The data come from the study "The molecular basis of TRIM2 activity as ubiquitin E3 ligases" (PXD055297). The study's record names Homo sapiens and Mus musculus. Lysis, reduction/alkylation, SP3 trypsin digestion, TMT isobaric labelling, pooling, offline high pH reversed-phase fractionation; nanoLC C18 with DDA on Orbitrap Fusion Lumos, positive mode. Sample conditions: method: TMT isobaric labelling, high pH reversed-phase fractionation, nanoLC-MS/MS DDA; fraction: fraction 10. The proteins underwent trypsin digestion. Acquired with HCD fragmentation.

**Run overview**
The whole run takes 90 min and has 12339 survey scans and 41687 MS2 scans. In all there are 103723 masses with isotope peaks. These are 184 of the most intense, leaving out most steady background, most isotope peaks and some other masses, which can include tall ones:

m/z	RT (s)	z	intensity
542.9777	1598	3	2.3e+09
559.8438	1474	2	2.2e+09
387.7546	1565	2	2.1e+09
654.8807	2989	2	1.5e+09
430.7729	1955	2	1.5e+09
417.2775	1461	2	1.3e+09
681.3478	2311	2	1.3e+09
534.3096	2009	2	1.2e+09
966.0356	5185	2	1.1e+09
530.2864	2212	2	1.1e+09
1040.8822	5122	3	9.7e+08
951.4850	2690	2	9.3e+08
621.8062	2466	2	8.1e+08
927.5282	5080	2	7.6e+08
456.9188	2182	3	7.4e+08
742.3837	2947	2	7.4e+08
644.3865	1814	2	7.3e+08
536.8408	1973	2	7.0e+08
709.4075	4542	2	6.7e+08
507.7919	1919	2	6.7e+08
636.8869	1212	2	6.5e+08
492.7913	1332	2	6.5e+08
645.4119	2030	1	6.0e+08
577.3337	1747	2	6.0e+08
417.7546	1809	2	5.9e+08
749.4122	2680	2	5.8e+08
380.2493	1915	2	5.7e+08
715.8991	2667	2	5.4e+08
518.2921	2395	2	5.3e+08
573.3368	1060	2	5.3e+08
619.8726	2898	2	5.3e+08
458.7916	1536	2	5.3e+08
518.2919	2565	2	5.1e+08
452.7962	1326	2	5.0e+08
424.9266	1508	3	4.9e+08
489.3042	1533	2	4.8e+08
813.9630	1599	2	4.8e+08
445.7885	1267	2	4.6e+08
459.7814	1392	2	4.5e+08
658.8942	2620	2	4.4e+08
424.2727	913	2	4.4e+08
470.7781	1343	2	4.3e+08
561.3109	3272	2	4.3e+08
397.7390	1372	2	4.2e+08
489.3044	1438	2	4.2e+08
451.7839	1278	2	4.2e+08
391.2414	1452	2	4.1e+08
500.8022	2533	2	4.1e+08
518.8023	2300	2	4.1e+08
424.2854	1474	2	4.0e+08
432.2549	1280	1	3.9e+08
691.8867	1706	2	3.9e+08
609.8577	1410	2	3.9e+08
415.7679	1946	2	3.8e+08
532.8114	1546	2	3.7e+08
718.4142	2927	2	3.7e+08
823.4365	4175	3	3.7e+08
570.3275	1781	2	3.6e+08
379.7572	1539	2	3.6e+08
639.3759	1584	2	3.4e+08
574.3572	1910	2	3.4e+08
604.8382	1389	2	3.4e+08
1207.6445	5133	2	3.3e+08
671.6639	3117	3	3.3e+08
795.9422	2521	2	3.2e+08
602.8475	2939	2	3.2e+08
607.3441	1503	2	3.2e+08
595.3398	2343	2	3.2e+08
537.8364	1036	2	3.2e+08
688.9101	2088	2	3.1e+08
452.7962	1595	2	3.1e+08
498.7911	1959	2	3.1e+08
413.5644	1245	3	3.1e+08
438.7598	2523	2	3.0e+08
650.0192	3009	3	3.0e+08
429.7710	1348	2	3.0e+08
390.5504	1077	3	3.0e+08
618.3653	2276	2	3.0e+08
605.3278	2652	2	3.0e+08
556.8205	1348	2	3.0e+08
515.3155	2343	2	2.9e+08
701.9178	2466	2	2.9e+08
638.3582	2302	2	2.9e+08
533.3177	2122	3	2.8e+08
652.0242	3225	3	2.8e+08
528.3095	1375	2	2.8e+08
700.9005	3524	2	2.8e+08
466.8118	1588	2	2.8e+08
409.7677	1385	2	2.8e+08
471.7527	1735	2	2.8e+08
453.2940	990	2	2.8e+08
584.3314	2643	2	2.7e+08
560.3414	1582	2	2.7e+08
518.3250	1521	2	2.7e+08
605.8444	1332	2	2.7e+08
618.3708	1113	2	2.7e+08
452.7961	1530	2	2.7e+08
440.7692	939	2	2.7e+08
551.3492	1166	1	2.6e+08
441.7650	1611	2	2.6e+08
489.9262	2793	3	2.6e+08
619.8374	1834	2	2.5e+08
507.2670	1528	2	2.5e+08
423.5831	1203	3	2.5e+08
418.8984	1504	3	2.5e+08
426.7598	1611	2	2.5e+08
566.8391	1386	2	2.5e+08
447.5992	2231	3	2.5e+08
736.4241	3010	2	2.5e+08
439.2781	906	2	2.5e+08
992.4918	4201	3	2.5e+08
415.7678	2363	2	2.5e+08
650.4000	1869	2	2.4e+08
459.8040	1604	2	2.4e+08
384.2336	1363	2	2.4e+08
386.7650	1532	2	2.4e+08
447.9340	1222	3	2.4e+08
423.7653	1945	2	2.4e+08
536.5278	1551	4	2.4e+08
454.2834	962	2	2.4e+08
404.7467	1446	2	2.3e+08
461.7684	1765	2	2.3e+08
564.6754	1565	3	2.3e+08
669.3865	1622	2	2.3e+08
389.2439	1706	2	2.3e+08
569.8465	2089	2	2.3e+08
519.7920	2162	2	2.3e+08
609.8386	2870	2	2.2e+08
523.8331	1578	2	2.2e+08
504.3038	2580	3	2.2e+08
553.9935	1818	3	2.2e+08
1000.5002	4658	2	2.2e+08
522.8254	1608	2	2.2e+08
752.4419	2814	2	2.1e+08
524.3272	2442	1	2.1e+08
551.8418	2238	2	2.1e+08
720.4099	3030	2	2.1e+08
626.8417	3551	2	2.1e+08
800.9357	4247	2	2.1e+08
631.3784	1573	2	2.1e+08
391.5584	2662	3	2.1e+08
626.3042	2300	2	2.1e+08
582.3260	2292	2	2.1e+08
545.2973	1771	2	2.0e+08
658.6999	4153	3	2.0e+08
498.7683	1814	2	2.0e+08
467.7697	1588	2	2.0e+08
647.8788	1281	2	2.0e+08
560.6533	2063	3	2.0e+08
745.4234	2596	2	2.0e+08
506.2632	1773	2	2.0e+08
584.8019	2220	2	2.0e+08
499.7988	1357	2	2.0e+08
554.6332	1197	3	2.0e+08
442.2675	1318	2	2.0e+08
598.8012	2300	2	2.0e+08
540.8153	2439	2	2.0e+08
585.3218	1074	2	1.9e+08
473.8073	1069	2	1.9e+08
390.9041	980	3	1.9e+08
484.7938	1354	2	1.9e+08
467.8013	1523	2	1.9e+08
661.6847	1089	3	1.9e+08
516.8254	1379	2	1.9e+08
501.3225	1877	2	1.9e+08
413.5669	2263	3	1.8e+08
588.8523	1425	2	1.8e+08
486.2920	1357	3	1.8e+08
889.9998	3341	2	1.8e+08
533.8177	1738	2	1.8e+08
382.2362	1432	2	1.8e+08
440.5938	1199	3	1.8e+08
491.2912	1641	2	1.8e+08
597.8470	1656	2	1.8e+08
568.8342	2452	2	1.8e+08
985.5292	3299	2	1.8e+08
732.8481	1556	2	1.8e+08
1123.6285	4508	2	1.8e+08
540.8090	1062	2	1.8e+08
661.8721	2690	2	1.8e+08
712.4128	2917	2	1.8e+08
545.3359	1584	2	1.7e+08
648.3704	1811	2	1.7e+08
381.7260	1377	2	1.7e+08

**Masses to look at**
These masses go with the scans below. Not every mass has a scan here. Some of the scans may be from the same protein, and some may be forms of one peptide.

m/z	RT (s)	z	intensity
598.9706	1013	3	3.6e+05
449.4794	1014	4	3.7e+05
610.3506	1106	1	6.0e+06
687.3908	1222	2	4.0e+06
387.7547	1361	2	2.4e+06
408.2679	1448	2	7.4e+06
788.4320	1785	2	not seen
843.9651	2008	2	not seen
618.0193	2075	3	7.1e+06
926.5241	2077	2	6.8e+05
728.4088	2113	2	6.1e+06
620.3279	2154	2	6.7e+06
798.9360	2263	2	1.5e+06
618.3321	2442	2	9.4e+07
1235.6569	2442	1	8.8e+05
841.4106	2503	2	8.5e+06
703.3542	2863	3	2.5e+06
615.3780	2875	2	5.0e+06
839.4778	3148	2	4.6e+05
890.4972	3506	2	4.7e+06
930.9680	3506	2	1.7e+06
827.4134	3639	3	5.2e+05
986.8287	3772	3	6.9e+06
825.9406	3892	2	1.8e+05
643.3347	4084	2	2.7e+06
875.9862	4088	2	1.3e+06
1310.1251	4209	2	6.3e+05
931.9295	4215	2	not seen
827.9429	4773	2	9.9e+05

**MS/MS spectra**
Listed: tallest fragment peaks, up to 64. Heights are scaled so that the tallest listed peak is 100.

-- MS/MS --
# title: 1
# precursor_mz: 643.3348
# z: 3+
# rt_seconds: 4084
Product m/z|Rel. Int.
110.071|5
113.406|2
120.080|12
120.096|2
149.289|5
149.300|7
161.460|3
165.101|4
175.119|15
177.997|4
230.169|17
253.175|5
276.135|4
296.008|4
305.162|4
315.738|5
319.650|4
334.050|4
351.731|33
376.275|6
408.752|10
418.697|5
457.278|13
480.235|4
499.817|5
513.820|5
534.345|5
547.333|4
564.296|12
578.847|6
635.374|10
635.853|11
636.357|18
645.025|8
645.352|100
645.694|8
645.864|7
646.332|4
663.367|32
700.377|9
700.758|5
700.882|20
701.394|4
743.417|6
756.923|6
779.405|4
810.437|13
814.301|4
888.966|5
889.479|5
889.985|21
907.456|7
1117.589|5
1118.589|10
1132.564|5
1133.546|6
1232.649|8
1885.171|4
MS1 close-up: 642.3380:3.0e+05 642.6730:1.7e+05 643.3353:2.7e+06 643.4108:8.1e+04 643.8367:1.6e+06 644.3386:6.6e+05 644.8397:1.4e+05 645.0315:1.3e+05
Labelled peaks: none made
Peptide: unknown

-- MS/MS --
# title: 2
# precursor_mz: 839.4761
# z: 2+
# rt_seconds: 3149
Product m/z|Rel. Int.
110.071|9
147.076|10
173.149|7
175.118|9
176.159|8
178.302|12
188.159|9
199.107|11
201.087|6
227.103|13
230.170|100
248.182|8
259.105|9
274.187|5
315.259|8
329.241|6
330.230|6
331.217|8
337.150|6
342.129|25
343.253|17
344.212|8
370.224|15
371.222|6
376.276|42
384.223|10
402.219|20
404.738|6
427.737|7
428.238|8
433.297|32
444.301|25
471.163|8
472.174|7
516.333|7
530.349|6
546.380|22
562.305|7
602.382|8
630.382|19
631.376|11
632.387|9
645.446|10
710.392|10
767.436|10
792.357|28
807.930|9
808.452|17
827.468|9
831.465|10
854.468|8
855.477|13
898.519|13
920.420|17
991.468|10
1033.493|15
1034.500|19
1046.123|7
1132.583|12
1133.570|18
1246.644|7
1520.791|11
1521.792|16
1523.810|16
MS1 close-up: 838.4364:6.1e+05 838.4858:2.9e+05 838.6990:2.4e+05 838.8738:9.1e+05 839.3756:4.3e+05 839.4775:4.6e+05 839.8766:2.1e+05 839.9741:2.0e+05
Labelled peaks: 376.28 is y1 +K[TMT6plex], 433.30 is y2 +G, 546.38 is y3 +L, 645.45 is y4 +V, 402.22 is b2 +[TMT6plex]-GD, 792.36 is b6, 920.42 is b7 +Q, 1033.49 is b8 +L, 230.17 is intact tag, 1034.50 is b8 M+1
Peptide: [TMT6plex]-GDTSSDQLVLGK[TMT6plex] - probable

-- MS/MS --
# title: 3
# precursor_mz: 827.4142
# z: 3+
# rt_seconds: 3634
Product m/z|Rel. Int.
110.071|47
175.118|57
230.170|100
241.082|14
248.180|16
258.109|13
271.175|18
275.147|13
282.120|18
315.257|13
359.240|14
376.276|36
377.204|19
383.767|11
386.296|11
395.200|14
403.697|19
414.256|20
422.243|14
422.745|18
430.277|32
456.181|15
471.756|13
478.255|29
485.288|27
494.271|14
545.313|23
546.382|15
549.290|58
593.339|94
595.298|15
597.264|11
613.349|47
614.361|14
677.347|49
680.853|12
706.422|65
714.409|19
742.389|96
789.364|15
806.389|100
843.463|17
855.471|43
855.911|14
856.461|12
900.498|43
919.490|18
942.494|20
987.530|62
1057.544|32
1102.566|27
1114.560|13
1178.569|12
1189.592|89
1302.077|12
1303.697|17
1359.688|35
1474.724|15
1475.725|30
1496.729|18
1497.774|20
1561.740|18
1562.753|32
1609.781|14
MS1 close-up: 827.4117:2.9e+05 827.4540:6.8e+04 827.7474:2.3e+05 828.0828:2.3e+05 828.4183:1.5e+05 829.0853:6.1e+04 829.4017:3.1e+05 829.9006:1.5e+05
Labelled peaks: 175.12 is y1 +R, 359.24 is y3 +AL, 430.28 is y4 +A, 593.34 is y5 +Y, 706.42 is y6 +L, 422.24 is y7^2 +H, 900.50 is y8 +G, 987.53 is y9 +S, 494.27 is y9^2, 1102.57 is y10 +D, 1189.59 is y11 +S, 595.30 is y11^2, 1359.69 is y13 +GI, 1474.72 is y14 +N[Deamidated], 1561.74 is y15 +S, 377.20 is b1 +[TMT6plex]-M[Oxidation], 478.26 is b2 +T, 549.29 is b3 +A, 677.35 is b4 +Q, 806.39 is b5 +E, 1178.57 is b9, 271.18 is y2-17, 414.26 is b2-64, 485.29 is b3-64, 613.35 is b4-64, 742.39 is b5-64, 789.36 is b5-17, 855.47 is b6-64, 1114.56 is b9-64, 258.11 is internal-QE, 282.12 is internal-SGH, 395.20 is internal-SGHL, 110.07 is immonium H, 230.17 is intact tag, 1562.75 is y15 M+1
Peptide: [TMT6plex]-M[Oxidation]TAQELSN[Deamidated]GISDSGHLYAALR - probable

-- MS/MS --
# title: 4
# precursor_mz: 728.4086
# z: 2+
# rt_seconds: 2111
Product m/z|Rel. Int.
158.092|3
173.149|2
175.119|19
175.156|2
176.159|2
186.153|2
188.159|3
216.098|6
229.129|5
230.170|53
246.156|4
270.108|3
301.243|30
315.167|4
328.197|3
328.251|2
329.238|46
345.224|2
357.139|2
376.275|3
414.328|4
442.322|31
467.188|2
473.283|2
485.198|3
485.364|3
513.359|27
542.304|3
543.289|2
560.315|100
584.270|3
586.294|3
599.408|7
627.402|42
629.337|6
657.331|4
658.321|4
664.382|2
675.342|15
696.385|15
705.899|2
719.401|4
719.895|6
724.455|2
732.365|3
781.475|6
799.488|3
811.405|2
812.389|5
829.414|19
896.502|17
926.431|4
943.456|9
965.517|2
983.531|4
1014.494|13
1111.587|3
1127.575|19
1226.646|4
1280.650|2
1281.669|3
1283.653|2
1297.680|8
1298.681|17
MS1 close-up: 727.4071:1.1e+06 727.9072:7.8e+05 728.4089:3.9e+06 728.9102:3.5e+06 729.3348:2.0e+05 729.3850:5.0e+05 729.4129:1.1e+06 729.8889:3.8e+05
Labelled peaks: 175.12 is y1 +R, 246.16 is y2 +A, 345.22 is y3 +V, 473.28 is y4 +Q, 560.32 is y5 +S, 675.34 is y6 +N[Deamidated], 732.37 is y7 +G, 829.41 is y8 +P, 943.46 is y9 +N, 1014.49 is y10 +A, 1127.58 is y11 +L, 329.24 is b1 +[TMT6plex]-V, 442.32 is b2 +L, 513.36 is b3 +A, 627.40 is b4 +N, 724.46 is b5 +P, 781.48 is b6 +G, 896.50 is b7 +N[Deamidated], 983.53 is b8 +S, 1111.59 is b9 +Q, 158.09 is y1-17, 229.13 is y2-17, 328.20 is y3-17, 542.30 is y5-18, 543.29 is y5-17, 657.33 is y6-18, 811.41 is y8-18, 812.39 is y8-17, 926.43 is y9-17, 965.52 is b8-18, 301.24 is a1, 414.33 is a2, 485.36 is a3, 599.41 is a4, 719.40 is precursor-18^2, 719.90 is precursor-17^2, 216.10 is internal-SQ, 270.11 is internal-PGN[Deamidated], 315.17 is internal-SQV, 357.14 is internal-PGN[Deamidated]S, 485.20 is internal-PGN[Deamidated]SQ, 584.27 is internal-PGN[Deamidated]SQV, 230.17 is intact tag
Peptide: [TMT6plex]-VLANPGN[Deamidated]SQVAR - secure

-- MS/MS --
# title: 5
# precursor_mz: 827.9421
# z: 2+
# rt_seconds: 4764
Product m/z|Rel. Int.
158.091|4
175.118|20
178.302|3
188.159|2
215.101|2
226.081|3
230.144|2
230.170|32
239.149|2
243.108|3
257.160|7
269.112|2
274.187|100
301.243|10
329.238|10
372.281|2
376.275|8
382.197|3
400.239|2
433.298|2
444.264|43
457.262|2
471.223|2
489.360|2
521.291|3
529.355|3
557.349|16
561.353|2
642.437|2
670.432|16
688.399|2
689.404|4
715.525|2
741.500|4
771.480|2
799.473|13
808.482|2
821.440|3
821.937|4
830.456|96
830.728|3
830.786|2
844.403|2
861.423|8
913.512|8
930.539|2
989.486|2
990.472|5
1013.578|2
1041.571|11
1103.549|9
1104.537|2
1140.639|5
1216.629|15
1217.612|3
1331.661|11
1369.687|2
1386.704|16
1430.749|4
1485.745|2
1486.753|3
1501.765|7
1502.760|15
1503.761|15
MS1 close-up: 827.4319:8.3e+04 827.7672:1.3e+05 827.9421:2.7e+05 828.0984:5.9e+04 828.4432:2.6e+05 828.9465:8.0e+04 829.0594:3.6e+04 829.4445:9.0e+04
Labelled peaks: none made
Peptide: not identified

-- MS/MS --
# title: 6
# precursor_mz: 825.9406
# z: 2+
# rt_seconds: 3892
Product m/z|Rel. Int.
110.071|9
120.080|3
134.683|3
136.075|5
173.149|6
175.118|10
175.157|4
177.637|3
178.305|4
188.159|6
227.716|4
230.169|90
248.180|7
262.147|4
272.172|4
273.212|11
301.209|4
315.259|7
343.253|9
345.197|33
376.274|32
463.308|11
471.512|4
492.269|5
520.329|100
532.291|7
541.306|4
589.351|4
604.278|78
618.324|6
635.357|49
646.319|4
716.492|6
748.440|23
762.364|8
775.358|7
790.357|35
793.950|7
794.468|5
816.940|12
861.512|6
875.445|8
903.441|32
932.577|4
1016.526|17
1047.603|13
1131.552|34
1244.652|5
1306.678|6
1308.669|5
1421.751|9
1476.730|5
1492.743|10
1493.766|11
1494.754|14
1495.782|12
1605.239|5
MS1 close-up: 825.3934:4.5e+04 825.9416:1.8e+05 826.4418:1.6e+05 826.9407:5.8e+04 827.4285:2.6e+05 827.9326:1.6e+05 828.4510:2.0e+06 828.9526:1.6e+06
Labelled peaks: 376.27 is y1 +K[TMT6plex], 463.31 is y2 +S, 520.33 is y3 +G, 635.36 is y4 +N[Deamidated], 748.44 is y5 +L, 1047.60 is y7 +WI, 1306.68 is y10 +GSD, 345.20 is b1 +[TMT6plex]-D, 604.28 is b4 +GSD, 790.36 is b5 +W, 903.44 is b6 +I, 1016.53 is b7 +L, 1131.55 is b8 +N[Deamidated], 618.32 is y4-17, 762.36 is a5, 875.45 is a6, 816.94 is precursor-18^2, 230.17 is intact tag
Peptide: [TMT6plex]-DGSDWILN[Deamidated]GSK[TMT6plex] - secure

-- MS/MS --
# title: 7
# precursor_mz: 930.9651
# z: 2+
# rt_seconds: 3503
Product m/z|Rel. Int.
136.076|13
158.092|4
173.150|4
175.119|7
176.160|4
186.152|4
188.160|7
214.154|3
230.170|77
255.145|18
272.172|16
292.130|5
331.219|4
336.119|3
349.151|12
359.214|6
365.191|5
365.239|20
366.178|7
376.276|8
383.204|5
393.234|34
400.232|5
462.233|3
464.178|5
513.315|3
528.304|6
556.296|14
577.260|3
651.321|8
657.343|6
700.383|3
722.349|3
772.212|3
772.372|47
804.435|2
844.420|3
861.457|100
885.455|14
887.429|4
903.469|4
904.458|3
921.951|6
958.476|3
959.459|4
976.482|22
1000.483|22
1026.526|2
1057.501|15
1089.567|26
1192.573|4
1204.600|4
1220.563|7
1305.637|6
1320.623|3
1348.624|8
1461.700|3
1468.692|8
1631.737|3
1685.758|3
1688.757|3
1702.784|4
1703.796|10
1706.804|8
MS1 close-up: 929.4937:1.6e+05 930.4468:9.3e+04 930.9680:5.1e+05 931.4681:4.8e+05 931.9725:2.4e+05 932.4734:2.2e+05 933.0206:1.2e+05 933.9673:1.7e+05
Labelled peaks: 175.12 is y1 +R, 272.17 is y2 +P, 400.23 is y3 +Q, 513.32 is y4 +I, 804.44 is y6 +YQ, 861.46 is y7 +G, 976.48 is y8 +N[Deamidated], 1089.57 is y9 +L, 1204.60 is y10 +D, 1305.64 is y11 +T, 393.23 is b1 +[TMT6plex]-Y, 556.30 is b2 +Y, 657.34 is b3 +T, 772.37 is b4 +D, 885.46 is b5 +L, 1000.48 is b6 +N[Deamidated], 1057.50 is b7 +G, 1220.56 is b8 +Y, 1348.62 is b9 +Q, 1461.70 is b10 +I, 158.09 is y1-17, 255.15 is y2-17, 383.20 is y3-17, 959.46 is y8-17, 365.24 is a1, 528.30 is a2, 1192.57 is a8, 1320.62 is a9, 292.13 is internal-YQ, 336.12 is internal-N[Deamidated]GY, 349.15 is internal-GYQ, 462.23 is internal-GYQI, 464.18 is internal-N[Deamidated]GYQ, 136.08 is immonium Y, 230.17 is intact tag
Peptide: [TMT6plex]-YYTDLN[Deamidated]GYQIQPR - secure

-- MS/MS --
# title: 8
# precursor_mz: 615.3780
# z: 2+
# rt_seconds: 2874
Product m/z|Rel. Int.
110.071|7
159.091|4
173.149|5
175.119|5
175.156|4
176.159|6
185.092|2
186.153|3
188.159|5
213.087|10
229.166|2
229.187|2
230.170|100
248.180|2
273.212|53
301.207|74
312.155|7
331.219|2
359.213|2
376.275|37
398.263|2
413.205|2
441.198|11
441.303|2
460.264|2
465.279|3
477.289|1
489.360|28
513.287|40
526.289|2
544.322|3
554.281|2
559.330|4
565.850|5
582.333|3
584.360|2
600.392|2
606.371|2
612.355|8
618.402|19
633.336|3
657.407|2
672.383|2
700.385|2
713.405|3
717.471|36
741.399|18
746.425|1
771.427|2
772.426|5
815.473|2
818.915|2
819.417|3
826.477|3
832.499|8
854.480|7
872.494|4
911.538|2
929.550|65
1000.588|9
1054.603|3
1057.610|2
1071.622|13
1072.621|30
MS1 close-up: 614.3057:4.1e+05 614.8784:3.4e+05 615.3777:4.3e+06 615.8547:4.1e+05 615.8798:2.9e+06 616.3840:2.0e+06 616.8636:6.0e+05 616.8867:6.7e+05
Labelled peaks: 376.28 is y1 +K[TMT6plex], 489.36 is y2 +L, 618.40 is y3 +E, 717.47 is y4 +V, 832.50 is y5 +D, 929.55 is y6 +P, 465.28 is y6^2, 301.21 is b1 +[TMT6plex]-A, 398.26 is b2 +P, 513.29 is b3 +D, 612.36 is b4 +V, 741.40 is b5 +E, 854.48 is b6 +L, 600.39 is y3-18, 815.47 is y5-17, 911.54 is y6-18, 273.21 is a1, 584.36 is a4, 713.41 is a5, 606.37 is precursor-18^2, 185.09 is internal-PD-28, 213.09 is internal-PD, 312.16 is internal-PDV, 441.20 is internal-PDVE, 554.28 is internal-PDVEL, 230.17 is intact tag
Peptide: [TMT6plex]-APDVELK[TMT6plex] - secure

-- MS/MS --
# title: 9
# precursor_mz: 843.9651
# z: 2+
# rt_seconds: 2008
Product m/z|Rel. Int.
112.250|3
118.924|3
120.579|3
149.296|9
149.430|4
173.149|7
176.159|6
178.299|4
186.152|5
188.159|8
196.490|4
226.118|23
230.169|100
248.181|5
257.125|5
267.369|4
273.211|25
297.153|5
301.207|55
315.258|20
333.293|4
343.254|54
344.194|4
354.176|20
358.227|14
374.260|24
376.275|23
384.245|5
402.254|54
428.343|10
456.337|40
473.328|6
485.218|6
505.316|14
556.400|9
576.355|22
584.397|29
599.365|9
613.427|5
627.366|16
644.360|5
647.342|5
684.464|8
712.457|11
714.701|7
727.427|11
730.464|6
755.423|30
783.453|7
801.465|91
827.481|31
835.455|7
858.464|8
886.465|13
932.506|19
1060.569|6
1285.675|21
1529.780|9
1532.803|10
Labelled peaks: 376.28 is y1 +K[TMT6plex], 505.32 is y2 +E, 576.36 is y3 +A, 801.47 is y5 +PQ, 932.51 is y6 +M, 1060.57 is y7 +Q, 1285.68 is y9 +PQ, 301.21 is b1 +[TMT6plex]-A, 402.25 is b2 +T, 627.37 is b4 +PQ, 755.42 is b5 +Q, 886.47 is b6 +M, 783.45 is y5-18, 384.25 is b2-18, 273.21 is a1, 374.26 is a2, 727.43 is a5, 858.46 is a6, 835.46 is precursor-17^2, 226.12 is internal-PQ, 257.13 is internal-QQ, 297.15 is internal-PQA, 354.18 is internal-PQQ, 485.22 is internal-PQQM, 230.17 is intact tag
Peptide: [TMT6plex]-ATPQQMPQAEK[TMT6plex] - secure

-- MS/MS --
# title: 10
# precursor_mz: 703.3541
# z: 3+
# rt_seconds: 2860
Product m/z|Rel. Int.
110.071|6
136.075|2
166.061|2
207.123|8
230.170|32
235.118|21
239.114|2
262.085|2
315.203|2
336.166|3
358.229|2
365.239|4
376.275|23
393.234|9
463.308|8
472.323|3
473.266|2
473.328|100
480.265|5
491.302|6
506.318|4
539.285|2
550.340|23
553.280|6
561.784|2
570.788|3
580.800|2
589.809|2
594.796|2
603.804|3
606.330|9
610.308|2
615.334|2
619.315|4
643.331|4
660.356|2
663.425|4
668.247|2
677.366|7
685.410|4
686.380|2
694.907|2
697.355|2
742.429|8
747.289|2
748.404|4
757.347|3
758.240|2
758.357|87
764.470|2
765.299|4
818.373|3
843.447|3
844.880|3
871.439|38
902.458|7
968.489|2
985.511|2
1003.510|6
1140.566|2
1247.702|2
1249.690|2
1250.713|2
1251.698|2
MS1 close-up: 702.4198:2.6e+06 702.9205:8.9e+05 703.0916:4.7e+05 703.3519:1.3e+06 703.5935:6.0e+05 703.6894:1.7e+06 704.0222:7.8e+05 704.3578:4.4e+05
Labelled peaks: 376.28 is y1 +K[TMT6plex], 473.33 is y2 +P, 685.41 is y4 +PD, 742.43 is y5 +G, 902.46 is y6 +C[Carbamidomethyl], 1003.51 is y7 +T, 1140.57 is y8 +H, 570.79 is y8^2, 619.32 is y9^2 +P, 393.23 is b1 +[TMT6plex]-Y, 480.27 is b2 +S, 643.33 is b3 +Y, 758.36 is b4 +D, 871.44 is b5 +I, 968.49 is b6 +P, 553.28 is b7^2 +H, 603.80 is b8^2 +T, 818.37 is b12^2, 561.78 is y8-18^2, 610.31 is y9-18^2, 594.80 is b8-18^2, 365.24 is a1, 615.33 is a3, 843.45 is a5, 697.36 is precursor-18^3, 207.12 is internal-PH-28, 235.12 is internal-PH, 239.11 is internal-HT, 262.09 is internal-TC[Carbamidomethyl], 336.17 is internal-PHT, 110.07 is immonium H, 136.08 is immonium Y, 230.17 is intact tag
Peptide: [TMT6plex]-YSYDIPHTC[Carbamidomethyl]GPDPK[TMT6plex] - secure

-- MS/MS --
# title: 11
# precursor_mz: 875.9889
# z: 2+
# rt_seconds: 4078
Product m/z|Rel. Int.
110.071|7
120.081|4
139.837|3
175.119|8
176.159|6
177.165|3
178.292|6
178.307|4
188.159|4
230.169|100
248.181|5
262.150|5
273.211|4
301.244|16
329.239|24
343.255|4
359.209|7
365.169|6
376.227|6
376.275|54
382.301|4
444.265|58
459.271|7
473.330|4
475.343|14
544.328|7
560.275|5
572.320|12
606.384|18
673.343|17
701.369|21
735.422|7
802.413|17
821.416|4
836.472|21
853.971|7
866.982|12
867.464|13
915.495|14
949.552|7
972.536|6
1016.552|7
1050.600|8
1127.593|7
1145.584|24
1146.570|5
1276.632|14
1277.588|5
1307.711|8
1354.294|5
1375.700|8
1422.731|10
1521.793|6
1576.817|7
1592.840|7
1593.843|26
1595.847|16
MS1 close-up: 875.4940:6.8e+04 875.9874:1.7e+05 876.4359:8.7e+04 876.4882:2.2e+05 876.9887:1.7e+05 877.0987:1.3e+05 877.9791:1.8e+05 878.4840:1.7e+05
Labelled peaks: 376.28 is y1 +K[TMT6plex], 475.34 is y2 +V, 606.38 is y3 +M, 735.42 is y4 +E, 836.47 is y5 +T, 949.55 is y6 +L, 1050.60 is y7 +T, 1307.71 is y9 +QE, 1422.73 is y10 +D, 329.24 is b1 +[TMT6plex]-V, 444.27 is b2 +D, 572.32 is b3 +Q, 701.37 is b4 +E, 802.41 is b5 +T, 915.50 is b6 +L, 1016.55 is b7 +T, 1145.58 is b8 +E, 1276.63 is b9 +M, 1375.70 is b10 +V, 1127.59 is b8-18, 301.24 is a1, 544.33 is a3, 866.98 is precursor-18^2, 867.46 is precursor-17^2, 230.17 is intact tag
Peptide: [TMT6plex]-VDQETLTEMVK[TMT6plex] - secure

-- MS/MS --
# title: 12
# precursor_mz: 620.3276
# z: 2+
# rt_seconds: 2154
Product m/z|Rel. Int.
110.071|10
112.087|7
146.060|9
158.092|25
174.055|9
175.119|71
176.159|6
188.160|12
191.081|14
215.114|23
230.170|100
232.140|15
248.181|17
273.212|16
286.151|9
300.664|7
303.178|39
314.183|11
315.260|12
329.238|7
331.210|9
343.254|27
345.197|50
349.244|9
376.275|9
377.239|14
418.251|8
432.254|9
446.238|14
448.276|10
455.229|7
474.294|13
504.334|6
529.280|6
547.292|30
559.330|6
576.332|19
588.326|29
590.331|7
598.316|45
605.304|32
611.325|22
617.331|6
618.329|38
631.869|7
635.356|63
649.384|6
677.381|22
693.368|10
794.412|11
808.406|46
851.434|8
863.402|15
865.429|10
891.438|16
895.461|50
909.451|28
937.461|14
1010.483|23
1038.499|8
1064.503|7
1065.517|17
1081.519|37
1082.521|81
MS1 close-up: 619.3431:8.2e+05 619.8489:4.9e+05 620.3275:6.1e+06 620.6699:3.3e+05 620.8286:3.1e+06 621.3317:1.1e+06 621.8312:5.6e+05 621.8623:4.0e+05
Labelled peaks: 175.12 is y1 +R, 232.14 is y2 +G, 331.21 is y3 +V, 432.25 is y4 +T, 693.37 is y6 +AW[Trp->Kynurenin], 794.41 is y7 +T, 895.46 is y8 +T, 345.20 is b1 +[TMT6plex]-D, 547.29 is b3 +TT, 618.33 is b4 +A, 808.41 is b5 +W[Trp->Kynurenin], 909.45 is b6 +T, 158.09 is y1-17, 215.11 is y2-17, 314.18 is y3-17, 605.30 is y5-17, 529.28 is b3-18, 891.44 is b6-18, 418.25 is a2, 590.33 is a4, 611.33 is precursor-18^2, 112.09 is immonium R-17, 230.17 is intact tag
Peptide: [TMT6plex]-DTTAW[Trp->Kynurenin]TVGR - probable

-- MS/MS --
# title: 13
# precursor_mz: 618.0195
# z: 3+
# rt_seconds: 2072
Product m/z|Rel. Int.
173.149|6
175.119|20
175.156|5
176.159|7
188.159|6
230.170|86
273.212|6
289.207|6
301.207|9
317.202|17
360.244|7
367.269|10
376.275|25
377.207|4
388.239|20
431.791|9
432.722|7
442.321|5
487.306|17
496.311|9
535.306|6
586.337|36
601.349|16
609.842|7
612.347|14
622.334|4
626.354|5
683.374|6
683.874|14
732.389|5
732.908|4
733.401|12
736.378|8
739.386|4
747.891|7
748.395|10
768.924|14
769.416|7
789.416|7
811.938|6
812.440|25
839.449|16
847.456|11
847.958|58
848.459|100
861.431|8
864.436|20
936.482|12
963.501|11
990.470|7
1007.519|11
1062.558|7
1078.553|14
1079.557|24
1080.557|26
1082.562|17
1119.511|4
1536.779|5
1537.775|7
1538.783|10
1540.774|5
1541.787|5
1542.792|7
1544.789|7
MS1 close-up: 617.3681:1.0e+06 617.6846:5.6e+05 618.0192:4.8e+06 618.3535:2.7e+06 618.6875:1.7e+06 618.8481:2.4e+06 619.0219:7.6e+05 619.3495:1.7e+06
Labelled peaks: 376.28 is y1 +K[TMT6plex], 367.27 is y2^2 +K[TMT6plex], 431.79 is y3^2 +E, 496.31 is y4^2 +E, 626.35 is y6^2 +ME, 683.37 is y7^2 +N, 732.91 is y8^2 +V, 317.20 is b1 +[TMT6plex]-S, 388.24 is b2 +A, 487.31 is b3 +V, 601.35 is b4 +N, 732.39 is b5 +M, 861.43 is b6 +E, 990.47 is b7 +E, 1119.51 is b8 +E, 289.21 is a1, 360.24 is a2, 612.35 is precursor-17^3, 230.17 is intact tag
Peptide: [TMT6plex]-SAVNMEEEK[TMT6plex]K[TMT6plex] - secure

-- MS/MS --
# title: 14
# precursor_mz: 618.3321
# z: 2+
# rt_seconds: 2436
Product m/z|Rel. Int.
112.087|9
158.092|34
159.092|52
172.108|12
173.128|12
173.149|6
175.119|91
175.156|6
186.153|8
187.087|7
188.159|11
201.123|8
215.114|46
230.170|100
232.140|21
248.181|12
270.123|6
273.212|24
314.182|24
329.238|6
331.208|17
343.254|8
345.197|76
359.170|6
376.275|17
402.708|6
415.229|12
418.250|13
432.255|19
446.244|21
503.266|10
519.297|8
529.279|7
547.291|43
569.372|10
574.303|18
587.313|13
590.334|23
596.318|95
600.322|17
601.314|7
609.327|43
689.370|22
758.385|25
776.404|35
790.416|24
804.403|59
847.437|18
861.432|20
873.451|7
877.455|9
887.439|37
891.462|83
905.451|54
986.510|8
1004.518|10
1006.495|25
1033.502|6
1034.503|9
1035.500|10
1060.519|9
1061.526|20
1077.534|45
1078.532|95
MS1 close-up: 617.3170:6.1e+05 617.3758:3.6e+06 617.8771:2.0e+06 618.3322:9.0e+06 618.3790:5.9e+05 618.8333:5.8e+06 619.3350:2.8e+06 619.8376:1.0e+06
Relative to scan 12, the neutral mass is about 3.99 Da lighter. The peaks in common include that scan's b1, b3, y1, y2, y3 and y4. Moved by the same mass: that scan's b5 to 804.40, b6 to 905.45, y6 to 689.37, y7 to 790.42, y8 to 891.46.
Labelled peaks: 175.12 is y1 +R, 232.14 is y2 +G, 331.21 is y3 +V, 432.26 is y4 +T, 689.37 is y6 +AW, 790.42 is y7 +T, 891.46 is y8 +T, 345.20 is b1 +[TMT6plex]-D, 446.24 is b2 +T, 547.29 is b3 +T, 804.40 is b5 +AW, 905.45 is b6 +T, 1004.52 is b7 +V, 158.09 is y1-17, 215.11 is y2-17, 314.18 is y3-17, 415.23 is y4-17, 601.31 is y5-17, 873.45 is y8-18, 529.28 is b3-18, 600.32 is b4-18, 887.44 is b6-18, 986.51 is b7-18, 418.25 is a2, 519.30 is a3, 877.46 is a6, 609.33 is precursor-18^2, 173.13 is internal-TV-28, 201.12 is internal-TV, 359.17 is internal-TAW, 112.09 is immonium R-17, 159.09 is immonium W, 230.17 is intact tag
Peptide: [TMT6plex]-DTTAWTVGR - secure

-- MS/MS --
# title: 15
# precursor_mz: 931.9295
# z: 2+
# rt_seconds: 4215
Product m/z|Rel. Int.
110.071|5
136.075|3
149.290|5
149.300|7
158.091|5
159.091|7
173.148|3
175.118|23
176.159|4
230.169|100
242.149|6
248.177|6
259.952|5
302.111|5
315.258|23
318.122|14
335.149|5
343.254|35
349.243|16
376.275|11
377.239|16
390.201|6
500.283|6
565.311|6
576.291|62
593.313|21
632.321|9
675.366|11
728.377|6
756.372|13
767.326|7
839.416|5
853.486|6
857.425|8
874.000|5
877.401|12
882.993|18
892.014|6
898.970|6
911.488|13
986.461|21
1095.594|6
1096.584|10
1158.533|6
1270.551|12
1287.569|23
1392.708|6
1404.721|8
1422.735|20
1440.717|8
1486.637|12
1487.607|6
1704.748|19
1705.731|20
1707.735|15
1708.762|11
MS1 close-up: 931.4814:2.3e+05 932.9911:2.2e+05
Labelled peaks: 175.12 is y1 +R, 335.15 is y2 +C[Carbamidomethyl], 576.29 is y4 +LQ, 877.40 is y6 +WD, 1270.55 is y9 +YTE, 1486.64 is y11 +SE, 377.24 is b1 +[TMT6plex]-F, 593.31 is b3 +SE, 756.37 is b4 +Y, 857.43 is b5 +T, 986.46 is b6 +E, 1287.57 is b8 +WD, 158.09 is y1-17, 318.12 is y2-17, 839.42 is b5-18, 349.24 is a1, 565.31 is a3, 728.38 is a4, 136.08 is immonium Y, 159.09 is immonium W, 230.17 is intact tag
Peptide: [TMT6plex]-FSEYTEWDLQC[Carbamidomethyl]R - secure

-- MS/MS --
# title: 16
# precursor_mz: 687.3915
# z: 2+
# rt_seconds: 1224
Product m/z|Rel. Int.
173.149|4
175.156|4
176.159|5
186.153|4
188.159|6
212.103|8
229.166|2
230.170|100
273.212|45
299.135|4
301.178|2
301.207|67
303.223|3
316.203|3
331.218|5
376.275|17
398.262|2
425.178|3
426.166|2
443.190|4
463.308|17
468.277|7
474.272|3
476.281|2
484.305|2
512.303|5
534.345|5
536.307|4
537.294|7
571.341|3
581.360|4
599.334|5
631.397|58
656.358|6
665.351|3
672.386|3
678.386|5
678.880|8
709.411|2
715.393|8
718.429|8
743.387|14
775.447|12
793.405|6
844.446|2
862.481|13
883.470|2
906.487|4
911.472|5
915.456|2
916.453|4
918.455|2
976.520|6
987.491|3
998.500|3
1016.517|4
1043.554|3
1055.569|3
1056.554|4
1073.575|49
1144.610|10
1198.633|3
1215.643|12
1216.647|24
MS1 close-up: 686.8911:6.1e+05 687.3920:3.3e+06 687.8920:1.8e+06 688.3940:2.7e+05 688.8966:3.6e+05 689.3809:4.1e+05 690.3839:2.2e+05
Labelled peaks: 376.28 is y1 +K[TMT6plex], 463.31 is y2 +S, 534.35 is y3 +A, 631.40 is y4 +P, 718.43 is y5 +S, 775.45 is y6 +G, 862.48 is y7 +S, 976.52 is y8 +N, 1073.58 is y9 +P, 537.29 is y9^2, 301.21 is b1 +[TMT6plex]-A, 398.26 is b2 +P, 512.30 is b3 +N, 599.33 is b4 +S, 656.36 is b5 +G, 743.39 is b6 +S, 911.47 is b8 +PA, 998.50 is b9 +S, 1055.57 is y9-18, 1056.55 is y9-17, 273.21 is a1, 484.31 is a3, 571.34 is a4, 715.39 is a6, 678.39 is precursor-18^2, 678.88 is precursor-17^2, 212.10 is internal-PN, 299.14 is internal-PNS, 443.19 is internal-PNSGS, 230.17 is intact tag
Peptide: [TMT6plex]-APNSGSPASK[TMT6plex] - secure

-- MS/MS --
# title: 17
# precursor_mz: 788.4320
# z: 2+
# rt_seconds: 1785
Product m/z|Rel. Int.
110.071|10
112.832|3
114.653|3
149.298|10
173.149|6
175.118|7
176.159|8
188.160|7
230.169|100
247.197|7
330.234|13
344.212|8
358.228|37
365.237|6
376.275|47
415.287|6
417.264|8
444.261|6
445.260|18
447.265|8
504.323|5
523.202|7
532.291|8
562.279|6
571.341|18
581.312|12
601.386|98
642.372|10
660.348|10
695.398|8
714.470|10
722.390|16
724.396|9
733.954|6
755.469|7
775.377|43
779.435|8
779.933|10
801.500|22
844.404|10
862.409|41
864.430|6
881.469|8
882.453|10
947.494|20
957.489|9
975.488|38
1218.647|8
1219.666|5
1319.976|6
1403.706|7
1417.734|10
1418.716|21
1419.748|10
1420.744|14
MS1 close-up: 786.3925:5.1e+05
Labelled peaks: 376.28 is y1 +K[TMT6plex], 601.39 is y3 +PQ, 714.47 is y4 +L, 801.50 is y5 +S, 1218.65 is y9, 358.23 is b1 +[TMT6plex]-Q, 445.26 is b2 +S, 532.29 is b3 +S, 660.35 is b4 +Q, 775.38 is b5 +D, 862.41 is b6 +S, 975.49 is b7 +L, 844.40 is b6-18, 957.49 is b7-18, 330.23 is a1, 417.26 is a2, 947.49 is a7, 779.44 is precursor-18^2, 779.93 is precursor-17^2, 230.17 is intact tag
Peptide: [TMT6plex]-QSSQDSLPQK[TMT6plex] - probable

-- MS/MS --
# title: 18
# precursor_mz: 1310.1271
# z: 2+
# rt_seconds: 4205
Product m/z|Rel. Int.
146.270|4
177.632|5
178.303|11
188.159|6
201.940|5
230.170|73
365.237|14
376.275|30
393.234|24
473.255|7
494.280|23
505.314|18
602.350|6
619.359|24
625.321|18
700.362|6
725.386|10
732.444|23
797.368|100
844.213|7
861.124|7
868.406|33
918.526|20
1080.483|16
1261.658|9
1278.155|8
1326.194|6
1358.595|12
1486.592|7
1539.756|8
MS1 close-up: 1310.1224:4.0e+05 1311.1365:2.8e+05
Labelled peaks: 376.28 is y1 +K[TMT6plex], 505.31 is y2 +E, 619.36 is y3 +N, 732.44 is y4 +L, 918.53 is y5 +W, 1261.66 is y8 +QSQ, 1539.76 is y10 +YD, 393.23 is b1 +[TMT6plex]-Y, 494.28 is b2 +T, 625.32 is b3 +M, 797.37 is b5 +GD, 868.41 is b6 +A, 1080.48 is b8 +PD, 365.24 is a1, 230.17 is intact tag
Peptide: [TMT6plex]-YTMGDAPDYDQSQWLNEK[TMT6plex] - secure

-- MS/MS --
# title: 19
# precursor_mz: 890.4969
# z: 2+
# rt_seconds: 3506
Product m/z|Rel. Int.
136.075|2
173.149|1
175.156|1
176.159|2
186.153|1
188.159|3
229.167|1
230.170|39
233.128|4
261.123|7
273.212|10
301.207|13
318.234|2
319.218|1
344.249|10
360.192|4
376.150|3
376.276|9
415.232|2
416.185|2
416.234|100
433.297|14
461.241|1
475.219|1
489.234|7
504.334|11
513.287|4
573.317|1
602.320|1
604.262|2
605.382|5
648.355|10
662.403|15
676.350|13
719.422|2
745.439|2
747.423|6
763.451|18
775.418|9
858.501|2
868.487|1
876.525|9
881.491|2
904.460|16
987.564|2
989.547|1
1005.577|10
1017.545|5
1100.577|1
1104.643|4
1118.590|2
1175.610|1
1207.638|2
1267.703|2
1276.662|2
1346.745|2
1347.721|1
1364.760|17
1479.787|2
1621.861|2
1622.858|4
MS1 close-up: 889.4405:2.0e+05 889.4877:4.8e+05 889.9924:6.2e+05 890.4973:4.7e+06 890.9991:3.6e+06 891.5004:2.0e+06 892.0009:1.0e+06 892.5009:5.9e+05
Labelled peaks: 376.28 is y1 +K[TMT6plex], 433.30 is y2 +G, 504.33 is y3 +A, 605.38 is y4 +T, 662.40 is y5 +G, 763.45 is y6 +T, 1005.58 is y8 +EI, 1104.64 is y9 +V, 1267.70 is y10 +Y, 1364.76 is y11 +P, 1479.79 is y12 +D, 301.21 is b1 +[TMT6plex]-A, 416.23 is b2 +D, 513.29 is b3 +P, 676.35 is b4 +Y, 775.42 is b5 +V, 904.46 is b6 +E, 1017.55 is b7 +I, 1118.59 is b8 +T, 1175.61 is b9 +G, 1276.66 is b10 +T, 745.44 is y6-18, 987.56 is y8-18, 1346.75 is y11-18, 1100.58 is b8-18, 273.21 is a1, 648.36 is a4, 747.42 is a5, 989.55 is a7, 881.49 is precursor-18^2, 233.13 is internal-PY-28, 261.12 is internal-PY, 360.19 is internal-PYV, 376.15 is internal-DPY, 475.22 is internal-DPYV, 489.23 is internal-PYVE, 602.32 is internal-PYVEI, 136.08 is immonium Y, 230.17 is intact tag
Peptide: [TMT6plex]-ADPYVEITGTAGK[TMT6plex] - secure

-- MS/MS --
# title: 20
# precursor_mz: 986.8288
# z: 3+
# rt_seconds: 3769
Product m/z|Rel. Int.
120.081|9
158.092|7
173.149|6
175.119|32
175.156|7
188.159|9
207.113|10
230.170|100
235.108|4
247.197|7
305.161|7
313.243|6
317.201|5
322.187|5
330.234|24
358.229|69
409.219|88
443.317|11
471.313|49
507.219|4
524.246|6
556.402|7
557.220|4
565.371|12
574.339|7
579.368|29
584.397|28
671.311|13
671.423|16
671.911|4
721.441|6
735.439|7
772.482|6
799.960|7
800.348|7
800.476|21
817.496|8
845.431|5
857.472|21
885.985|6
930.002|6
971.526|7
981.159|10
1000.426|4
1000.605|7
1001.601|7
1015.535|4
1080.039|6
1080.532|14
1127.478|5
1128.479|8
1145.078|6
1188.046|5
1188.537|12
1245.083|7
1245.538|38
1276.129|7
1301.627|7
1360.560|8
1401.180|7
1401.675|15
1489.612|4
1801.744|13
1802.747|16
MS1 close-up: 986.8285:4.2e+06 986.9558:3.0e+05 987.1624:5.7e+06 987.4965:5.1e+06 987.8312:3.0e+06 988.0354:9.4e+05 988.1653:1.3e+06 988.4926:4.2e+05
Labelled peaks: 175.12 is y1 +R, 322.19 is y2 +F, 409.22 is y3 +S, 524.25 is y4 +D, 671.31 is y5 +F, 1245.54 is y11, 1360.56 is y12 +D, 1489.61 is y13 +E, 1801.74 is y16 +PSQ, 1188.05 is y19^2 +SEK[TMT6plex], 358.23 is b1 +[TMT6plex]-Q, 471.31 is b2 +L, 584.40 is b3 +I, 671.42 is b4 +S, 800.48 is b5 +E, 579.37 is b6^2 +K[TMT6plex], 735.44 is b9^2 +PSQ, 799.96 is b10^2 +E, 857.47 is b11^2 +D, 885.99 is b12^2 +G, 1015.54 is b15^2 +STA, 158.09 is y1-17, 305.16 is y2-17, 507.22 is y4-17, 330.23 is a1, 443.32 is a2, 556.40 is a3, 981.16 is precursor-17^3, 207.11 is internal-SF-28, 235.11 is internal-SF, 557.22 is internal-PSQED, 574.34 is internal-SEK[TMT6plex], 120.08 is immonium F, 230.17 is intact tag, 1188.54 is y19^2 M+1, 1802.75 is y16 M+1
Peptide: [TMT6plex]-QLISEK[TMT6plex]PSQEDGSTAEEFDSFR - secure

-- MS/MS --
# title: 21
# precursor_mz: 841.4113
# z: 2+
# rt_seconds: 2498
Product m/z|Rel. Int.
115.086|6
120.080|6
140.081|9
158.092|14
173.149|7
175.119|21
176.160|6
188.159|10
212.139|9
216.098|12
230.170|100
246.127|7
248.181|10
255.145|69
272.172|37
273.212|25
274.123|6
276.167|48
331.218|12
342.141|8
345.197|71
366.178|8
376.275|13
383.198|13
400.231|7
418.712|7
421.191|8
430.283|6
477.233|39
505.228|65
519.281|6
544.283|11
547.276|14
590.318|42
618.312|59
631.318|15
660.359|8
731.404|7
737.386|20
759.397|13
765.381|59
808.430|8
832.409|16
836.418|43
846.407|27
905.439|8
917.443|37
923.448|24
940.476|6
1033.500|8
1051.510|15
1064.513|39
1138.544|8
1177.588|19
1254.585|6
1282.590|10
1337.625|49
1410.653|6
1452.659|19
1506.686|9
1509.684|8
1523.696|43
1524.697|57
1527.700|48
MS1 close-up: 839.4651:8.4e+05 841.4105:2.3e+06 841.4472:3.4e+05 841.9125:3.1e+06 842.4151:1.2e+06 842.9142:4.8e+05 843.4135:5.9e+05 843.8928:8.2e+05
Labelled peaks: 175.12 is y1 +R, 272.17 is y2 +P, 400.23 is y3 +Q, 544.28 is y5 +GS, 631.32 is y6 +S, 846.41 is y8 +SQ, 917.44 is y9 +A, 1064.51 is y10 +F, 1177.59 is y11 +L, 1337.63 is y12 +C[Carbamidomethyl], 345.20 is b1 +[TMT6plex]-D, 505.23 is b2 +C[Carbamidomethyl], 618.31 is b3 +L, 765.38 is b4 +F, 836.42 is b5 +A, 923.45 is b6 +S, 1051.51 is b7 +Q, 1138.54 is b8 +S, 1282.59 is b10 +GS, 1410.65 is b11 +Q, 158.09 is y1-17, 255.15 is y2-17, 905.44 is b6-18, 1033.50 is b7-18, 477.23 is a2, 590.32 is a3, 737.39 is a4, 832.41 is precursor-18^2, 216.10 is internal-SQ, 246.13 is internal-C[Carbamidomethyl]L-28, 274.12 is internal-C[Carbamidomethyl]L, 421.19 is internal-C[Carbamidomethyl]LF, 120.08 is immonium F, 230.17 is intact tag
Peptide: [TMT6plex]-DC[Carbamidomethyl]LFASQSGSQPR - secure

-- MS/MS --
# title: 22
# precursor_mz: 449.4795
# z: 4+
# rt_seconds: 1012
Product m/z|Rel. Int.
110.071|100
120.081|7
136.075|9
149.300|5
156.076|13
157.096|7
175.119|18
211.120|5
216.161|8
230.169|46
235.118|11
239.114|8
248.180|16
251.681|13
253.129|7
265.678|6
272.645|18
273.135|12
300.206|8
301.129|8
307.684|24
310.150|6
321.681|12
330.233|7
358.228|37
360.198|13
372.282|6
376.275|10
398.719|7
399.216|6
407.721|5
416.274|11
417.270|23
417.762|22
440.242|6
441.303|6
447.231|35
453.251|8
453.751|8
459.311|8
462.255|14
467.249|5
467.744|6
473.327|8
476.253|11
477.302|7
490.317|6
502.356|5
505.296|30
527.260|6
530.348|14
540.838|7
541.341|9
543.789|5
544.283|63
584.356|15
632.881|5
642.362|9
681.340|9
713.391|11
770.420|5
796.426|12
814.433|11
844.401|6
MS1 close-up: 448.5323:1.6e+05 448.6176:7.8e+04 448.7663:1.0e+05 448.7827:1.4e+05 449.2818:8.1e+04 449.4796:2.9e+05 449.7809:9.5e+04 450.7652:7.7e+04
Labelled peaks: 175.12 is y1 +R, 360.20 is y3 +NA, 447.23 is y4 +S, 544.28 is y5 +P, 272.65 is y5^2, 681.34 is y6 +H, 844.40 is y7 +Y, 358.23 is b1 +[TMT6plex]-Q, 505.30 is b2 +F, 642.36 is b3 +H, 321.68 is b3^2, 713.39 is b4 +A, 814.43 is b5 +T, 407.72 is b5^2, 476.25 is b6^2 +H, 527.26 is y5-17, 796.43 is b5-18, 398.72 is b5-18^2, 467.25 is b6-18^2, 467.74 is b6-17^2, 330.23 is a1, 477.30 is a2, 211.12 is internal-TH-28, 235.12 is internal-HP, 239.11 is internal-TH, 273.14 is internal-HY-28, 301.13 is internal-HY, 310.15 is internal-HAT, 110.07 is immonium H, 120.08 is immonium F, 136.08 is immonium Y, 230.17 is intact tag
Peptide: [TMT6plex]-QFHATHYHPSNAR - secure

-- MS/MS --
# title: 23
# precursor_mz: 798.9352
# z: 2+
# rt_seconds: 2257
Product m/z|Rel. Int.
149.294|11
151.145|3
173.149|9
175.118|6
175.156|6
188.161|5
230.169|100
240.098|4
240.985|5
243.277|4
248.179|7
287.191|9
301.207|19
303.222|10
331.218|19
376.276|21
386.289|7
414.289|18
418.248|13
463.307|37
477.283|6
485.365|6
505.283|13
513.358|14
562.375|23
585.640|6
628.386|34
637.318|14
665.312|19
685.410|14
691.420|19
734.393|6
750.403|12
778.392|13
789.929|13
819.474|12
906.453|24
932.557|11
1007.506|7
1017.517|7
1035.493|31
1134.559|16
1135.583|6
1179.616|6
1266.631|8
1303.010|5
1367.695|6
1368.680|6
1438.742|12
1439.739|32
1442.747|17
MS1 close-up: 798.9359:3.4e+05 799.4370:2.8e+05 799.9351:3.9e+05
Labelled peaks: 376.28 is y1 +K[TMT6plex], 463.31 is y2 +S, 562.38 is y3 +V, 691.42 is y4 +E, 819.47 is y5 +Q, 932.56 is y6 +L, 1179.62 is y8 +SC[Carbamidomethyl], 331.22 is b1 +[TMT6plex]-T, 418.25 is b2 +S, 505.28 is b3 +S, 665.31 is b4 +C[Carbamidomethyl], 778.39 is b5 +L, 906.45 is b6 +Q, 1035.49 is b7 +E, 1134.56 is b8 +V, 303.22 is a1, 477.28 is a3, 637.32 is a4, 750.40 is a5, 1007.51 is a7, 789.93 is precursor-18^2, 230.17 is intact tag
Peptide: [TMT6plex]-TSSC[Carbamidomethyl]LQEVSK[TMT6plex] - secure

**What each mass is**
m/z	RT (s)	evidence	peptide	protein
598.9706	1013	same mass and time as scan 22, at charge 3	[TMT6plex]-QFHATHYHPSNAR	Pitrm1
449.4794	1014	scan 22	[TMT6plex]-QFHATHYHPSNAR	Pitrm1
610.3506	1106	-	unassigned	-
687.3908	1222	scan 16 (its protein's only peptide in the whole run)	[TMT6plex]-APNSGSPASK[TMT6plex]	Znf618 (rests on one peptide)
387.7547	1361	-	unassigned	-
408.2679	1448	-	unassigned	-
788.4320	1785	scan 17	[TMT6plex]-QSSQDSLPQK[TMT6plex]	Man2a1
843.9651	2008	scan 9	[TMT6plex]-ATPQQMPQAEK[TMT6plex]	Pitrm1
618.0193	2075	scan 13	[TMT6plex]-SAVNMEEEK[TMT6plex]K[TMT6plex]	Man2a1
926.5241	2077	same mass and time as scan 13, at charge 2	[TMT6plex]-SAVNMEEEK[TMT6plex]K[TMT6plex]	Man2a1
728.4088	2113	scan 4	[TMT6plex]-VLANPGN[Deamidated]SQVAR	Kpnb1
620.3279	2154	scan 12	[TMT6plex]-DTTAW[Trp->Kynurenin]TVGR	Kpnb1
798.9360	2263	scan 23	[TMT6plex]-TSSC[Carbamidomethyl]LQEVSK[TMT6plex]	Samhd1
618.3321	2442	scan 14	[TMT6plex]-DTTAWTVGR	Kpnb1
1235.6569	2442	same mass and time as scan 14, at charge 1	[TMT6plex]-DTTAWTVGR	Kpnb1
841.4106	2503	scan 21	[TMT6plex]-DC[Carbamidomethyl]LFASQSGSQPR	Man2a1
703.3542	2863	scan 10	[TMT6plex]-YSYDIPHTC[Carbamidomethyl]GPDPK[TMT6plex]	Man2a1
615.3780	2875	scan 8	[TMT6plex]-APDVELK[TMT6plex]	Samhd1
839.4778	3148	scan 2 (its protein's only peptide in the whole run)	[TMT6plex]-GDTSSDQLVLGK[TMT6plex]	Itpripl1 (rests on one peptide)
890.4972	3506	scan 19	[TMT6plex]-ADPYVEITGTAGK[TMT6plex]	Samhd1
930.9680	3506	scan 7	[TMT6plex]-YYTDLN[Deamidated]GYQIQPR	Man2a1
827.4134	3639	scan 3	[TMT6plex]-M[Oxidation]TAQELSN[Deamidated]GISDSGHLYAALR	Pitrm1
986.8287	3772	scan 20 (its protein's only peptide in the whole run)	[TMT6plex]-QLISEK[TMT6plex]PSQEDGSTAEEFDSFR	Camlg (rests on one peptide)
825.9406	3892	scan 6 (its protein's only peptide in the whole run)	[TMT6plex]-DGSDWILN[Deamidated]GSK[TMT6plex]	ACADL (rests on one peptide)
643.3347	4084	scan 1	unassigned	-
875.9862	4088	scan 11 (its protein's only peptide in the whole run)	[TMT6plex]-VDQETLTEMVK[TMT6plex]	Lancl2 (rests on one peptide)
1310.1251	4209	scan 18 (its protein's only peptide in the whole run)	[TMT6plex]-YTMGDAPDYDQSQWLNEK[TMT6plex]	Gstm7 (rests on one peptide)
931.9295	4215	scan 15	[TMT6plex]-FSEYTEWDLQC[Carbamidomethyl]R	Man2a1
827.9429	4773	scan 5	unassigned	-

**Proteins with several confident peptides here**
- Scans 3, 9 and 22: 3 peptides of Presequence protease, mitochondrial (Pitrm1, Q8K411). These scans cover residues 252-264, 705-725 and 784-794 of its 1036 residues.
- Scans 4, 12 and 14: 2 peptides of Importin subunit beta-1 (Kpnb1, P70168). These scans cover residues 43-54 and 426-434 of its 876 residues.
- Scans 7, 10, 13, 15, 17 and 21: 6 peptides of Alpha-mannosidase 2 (Man2a1, P27046). These scans cover residues 114-126, 351-364, 428-439, 628-637, 893-905 and 989-998 of its 1150 residues.
- Scans 8, 19 and 23: 3 peptides of Deoxynucleoside triphosphate triphosphohydrolase SAMHD1 (Samhd1, Q60710). These scans cover residues 436-448, 530-536 and 642-651 of its 658 residues.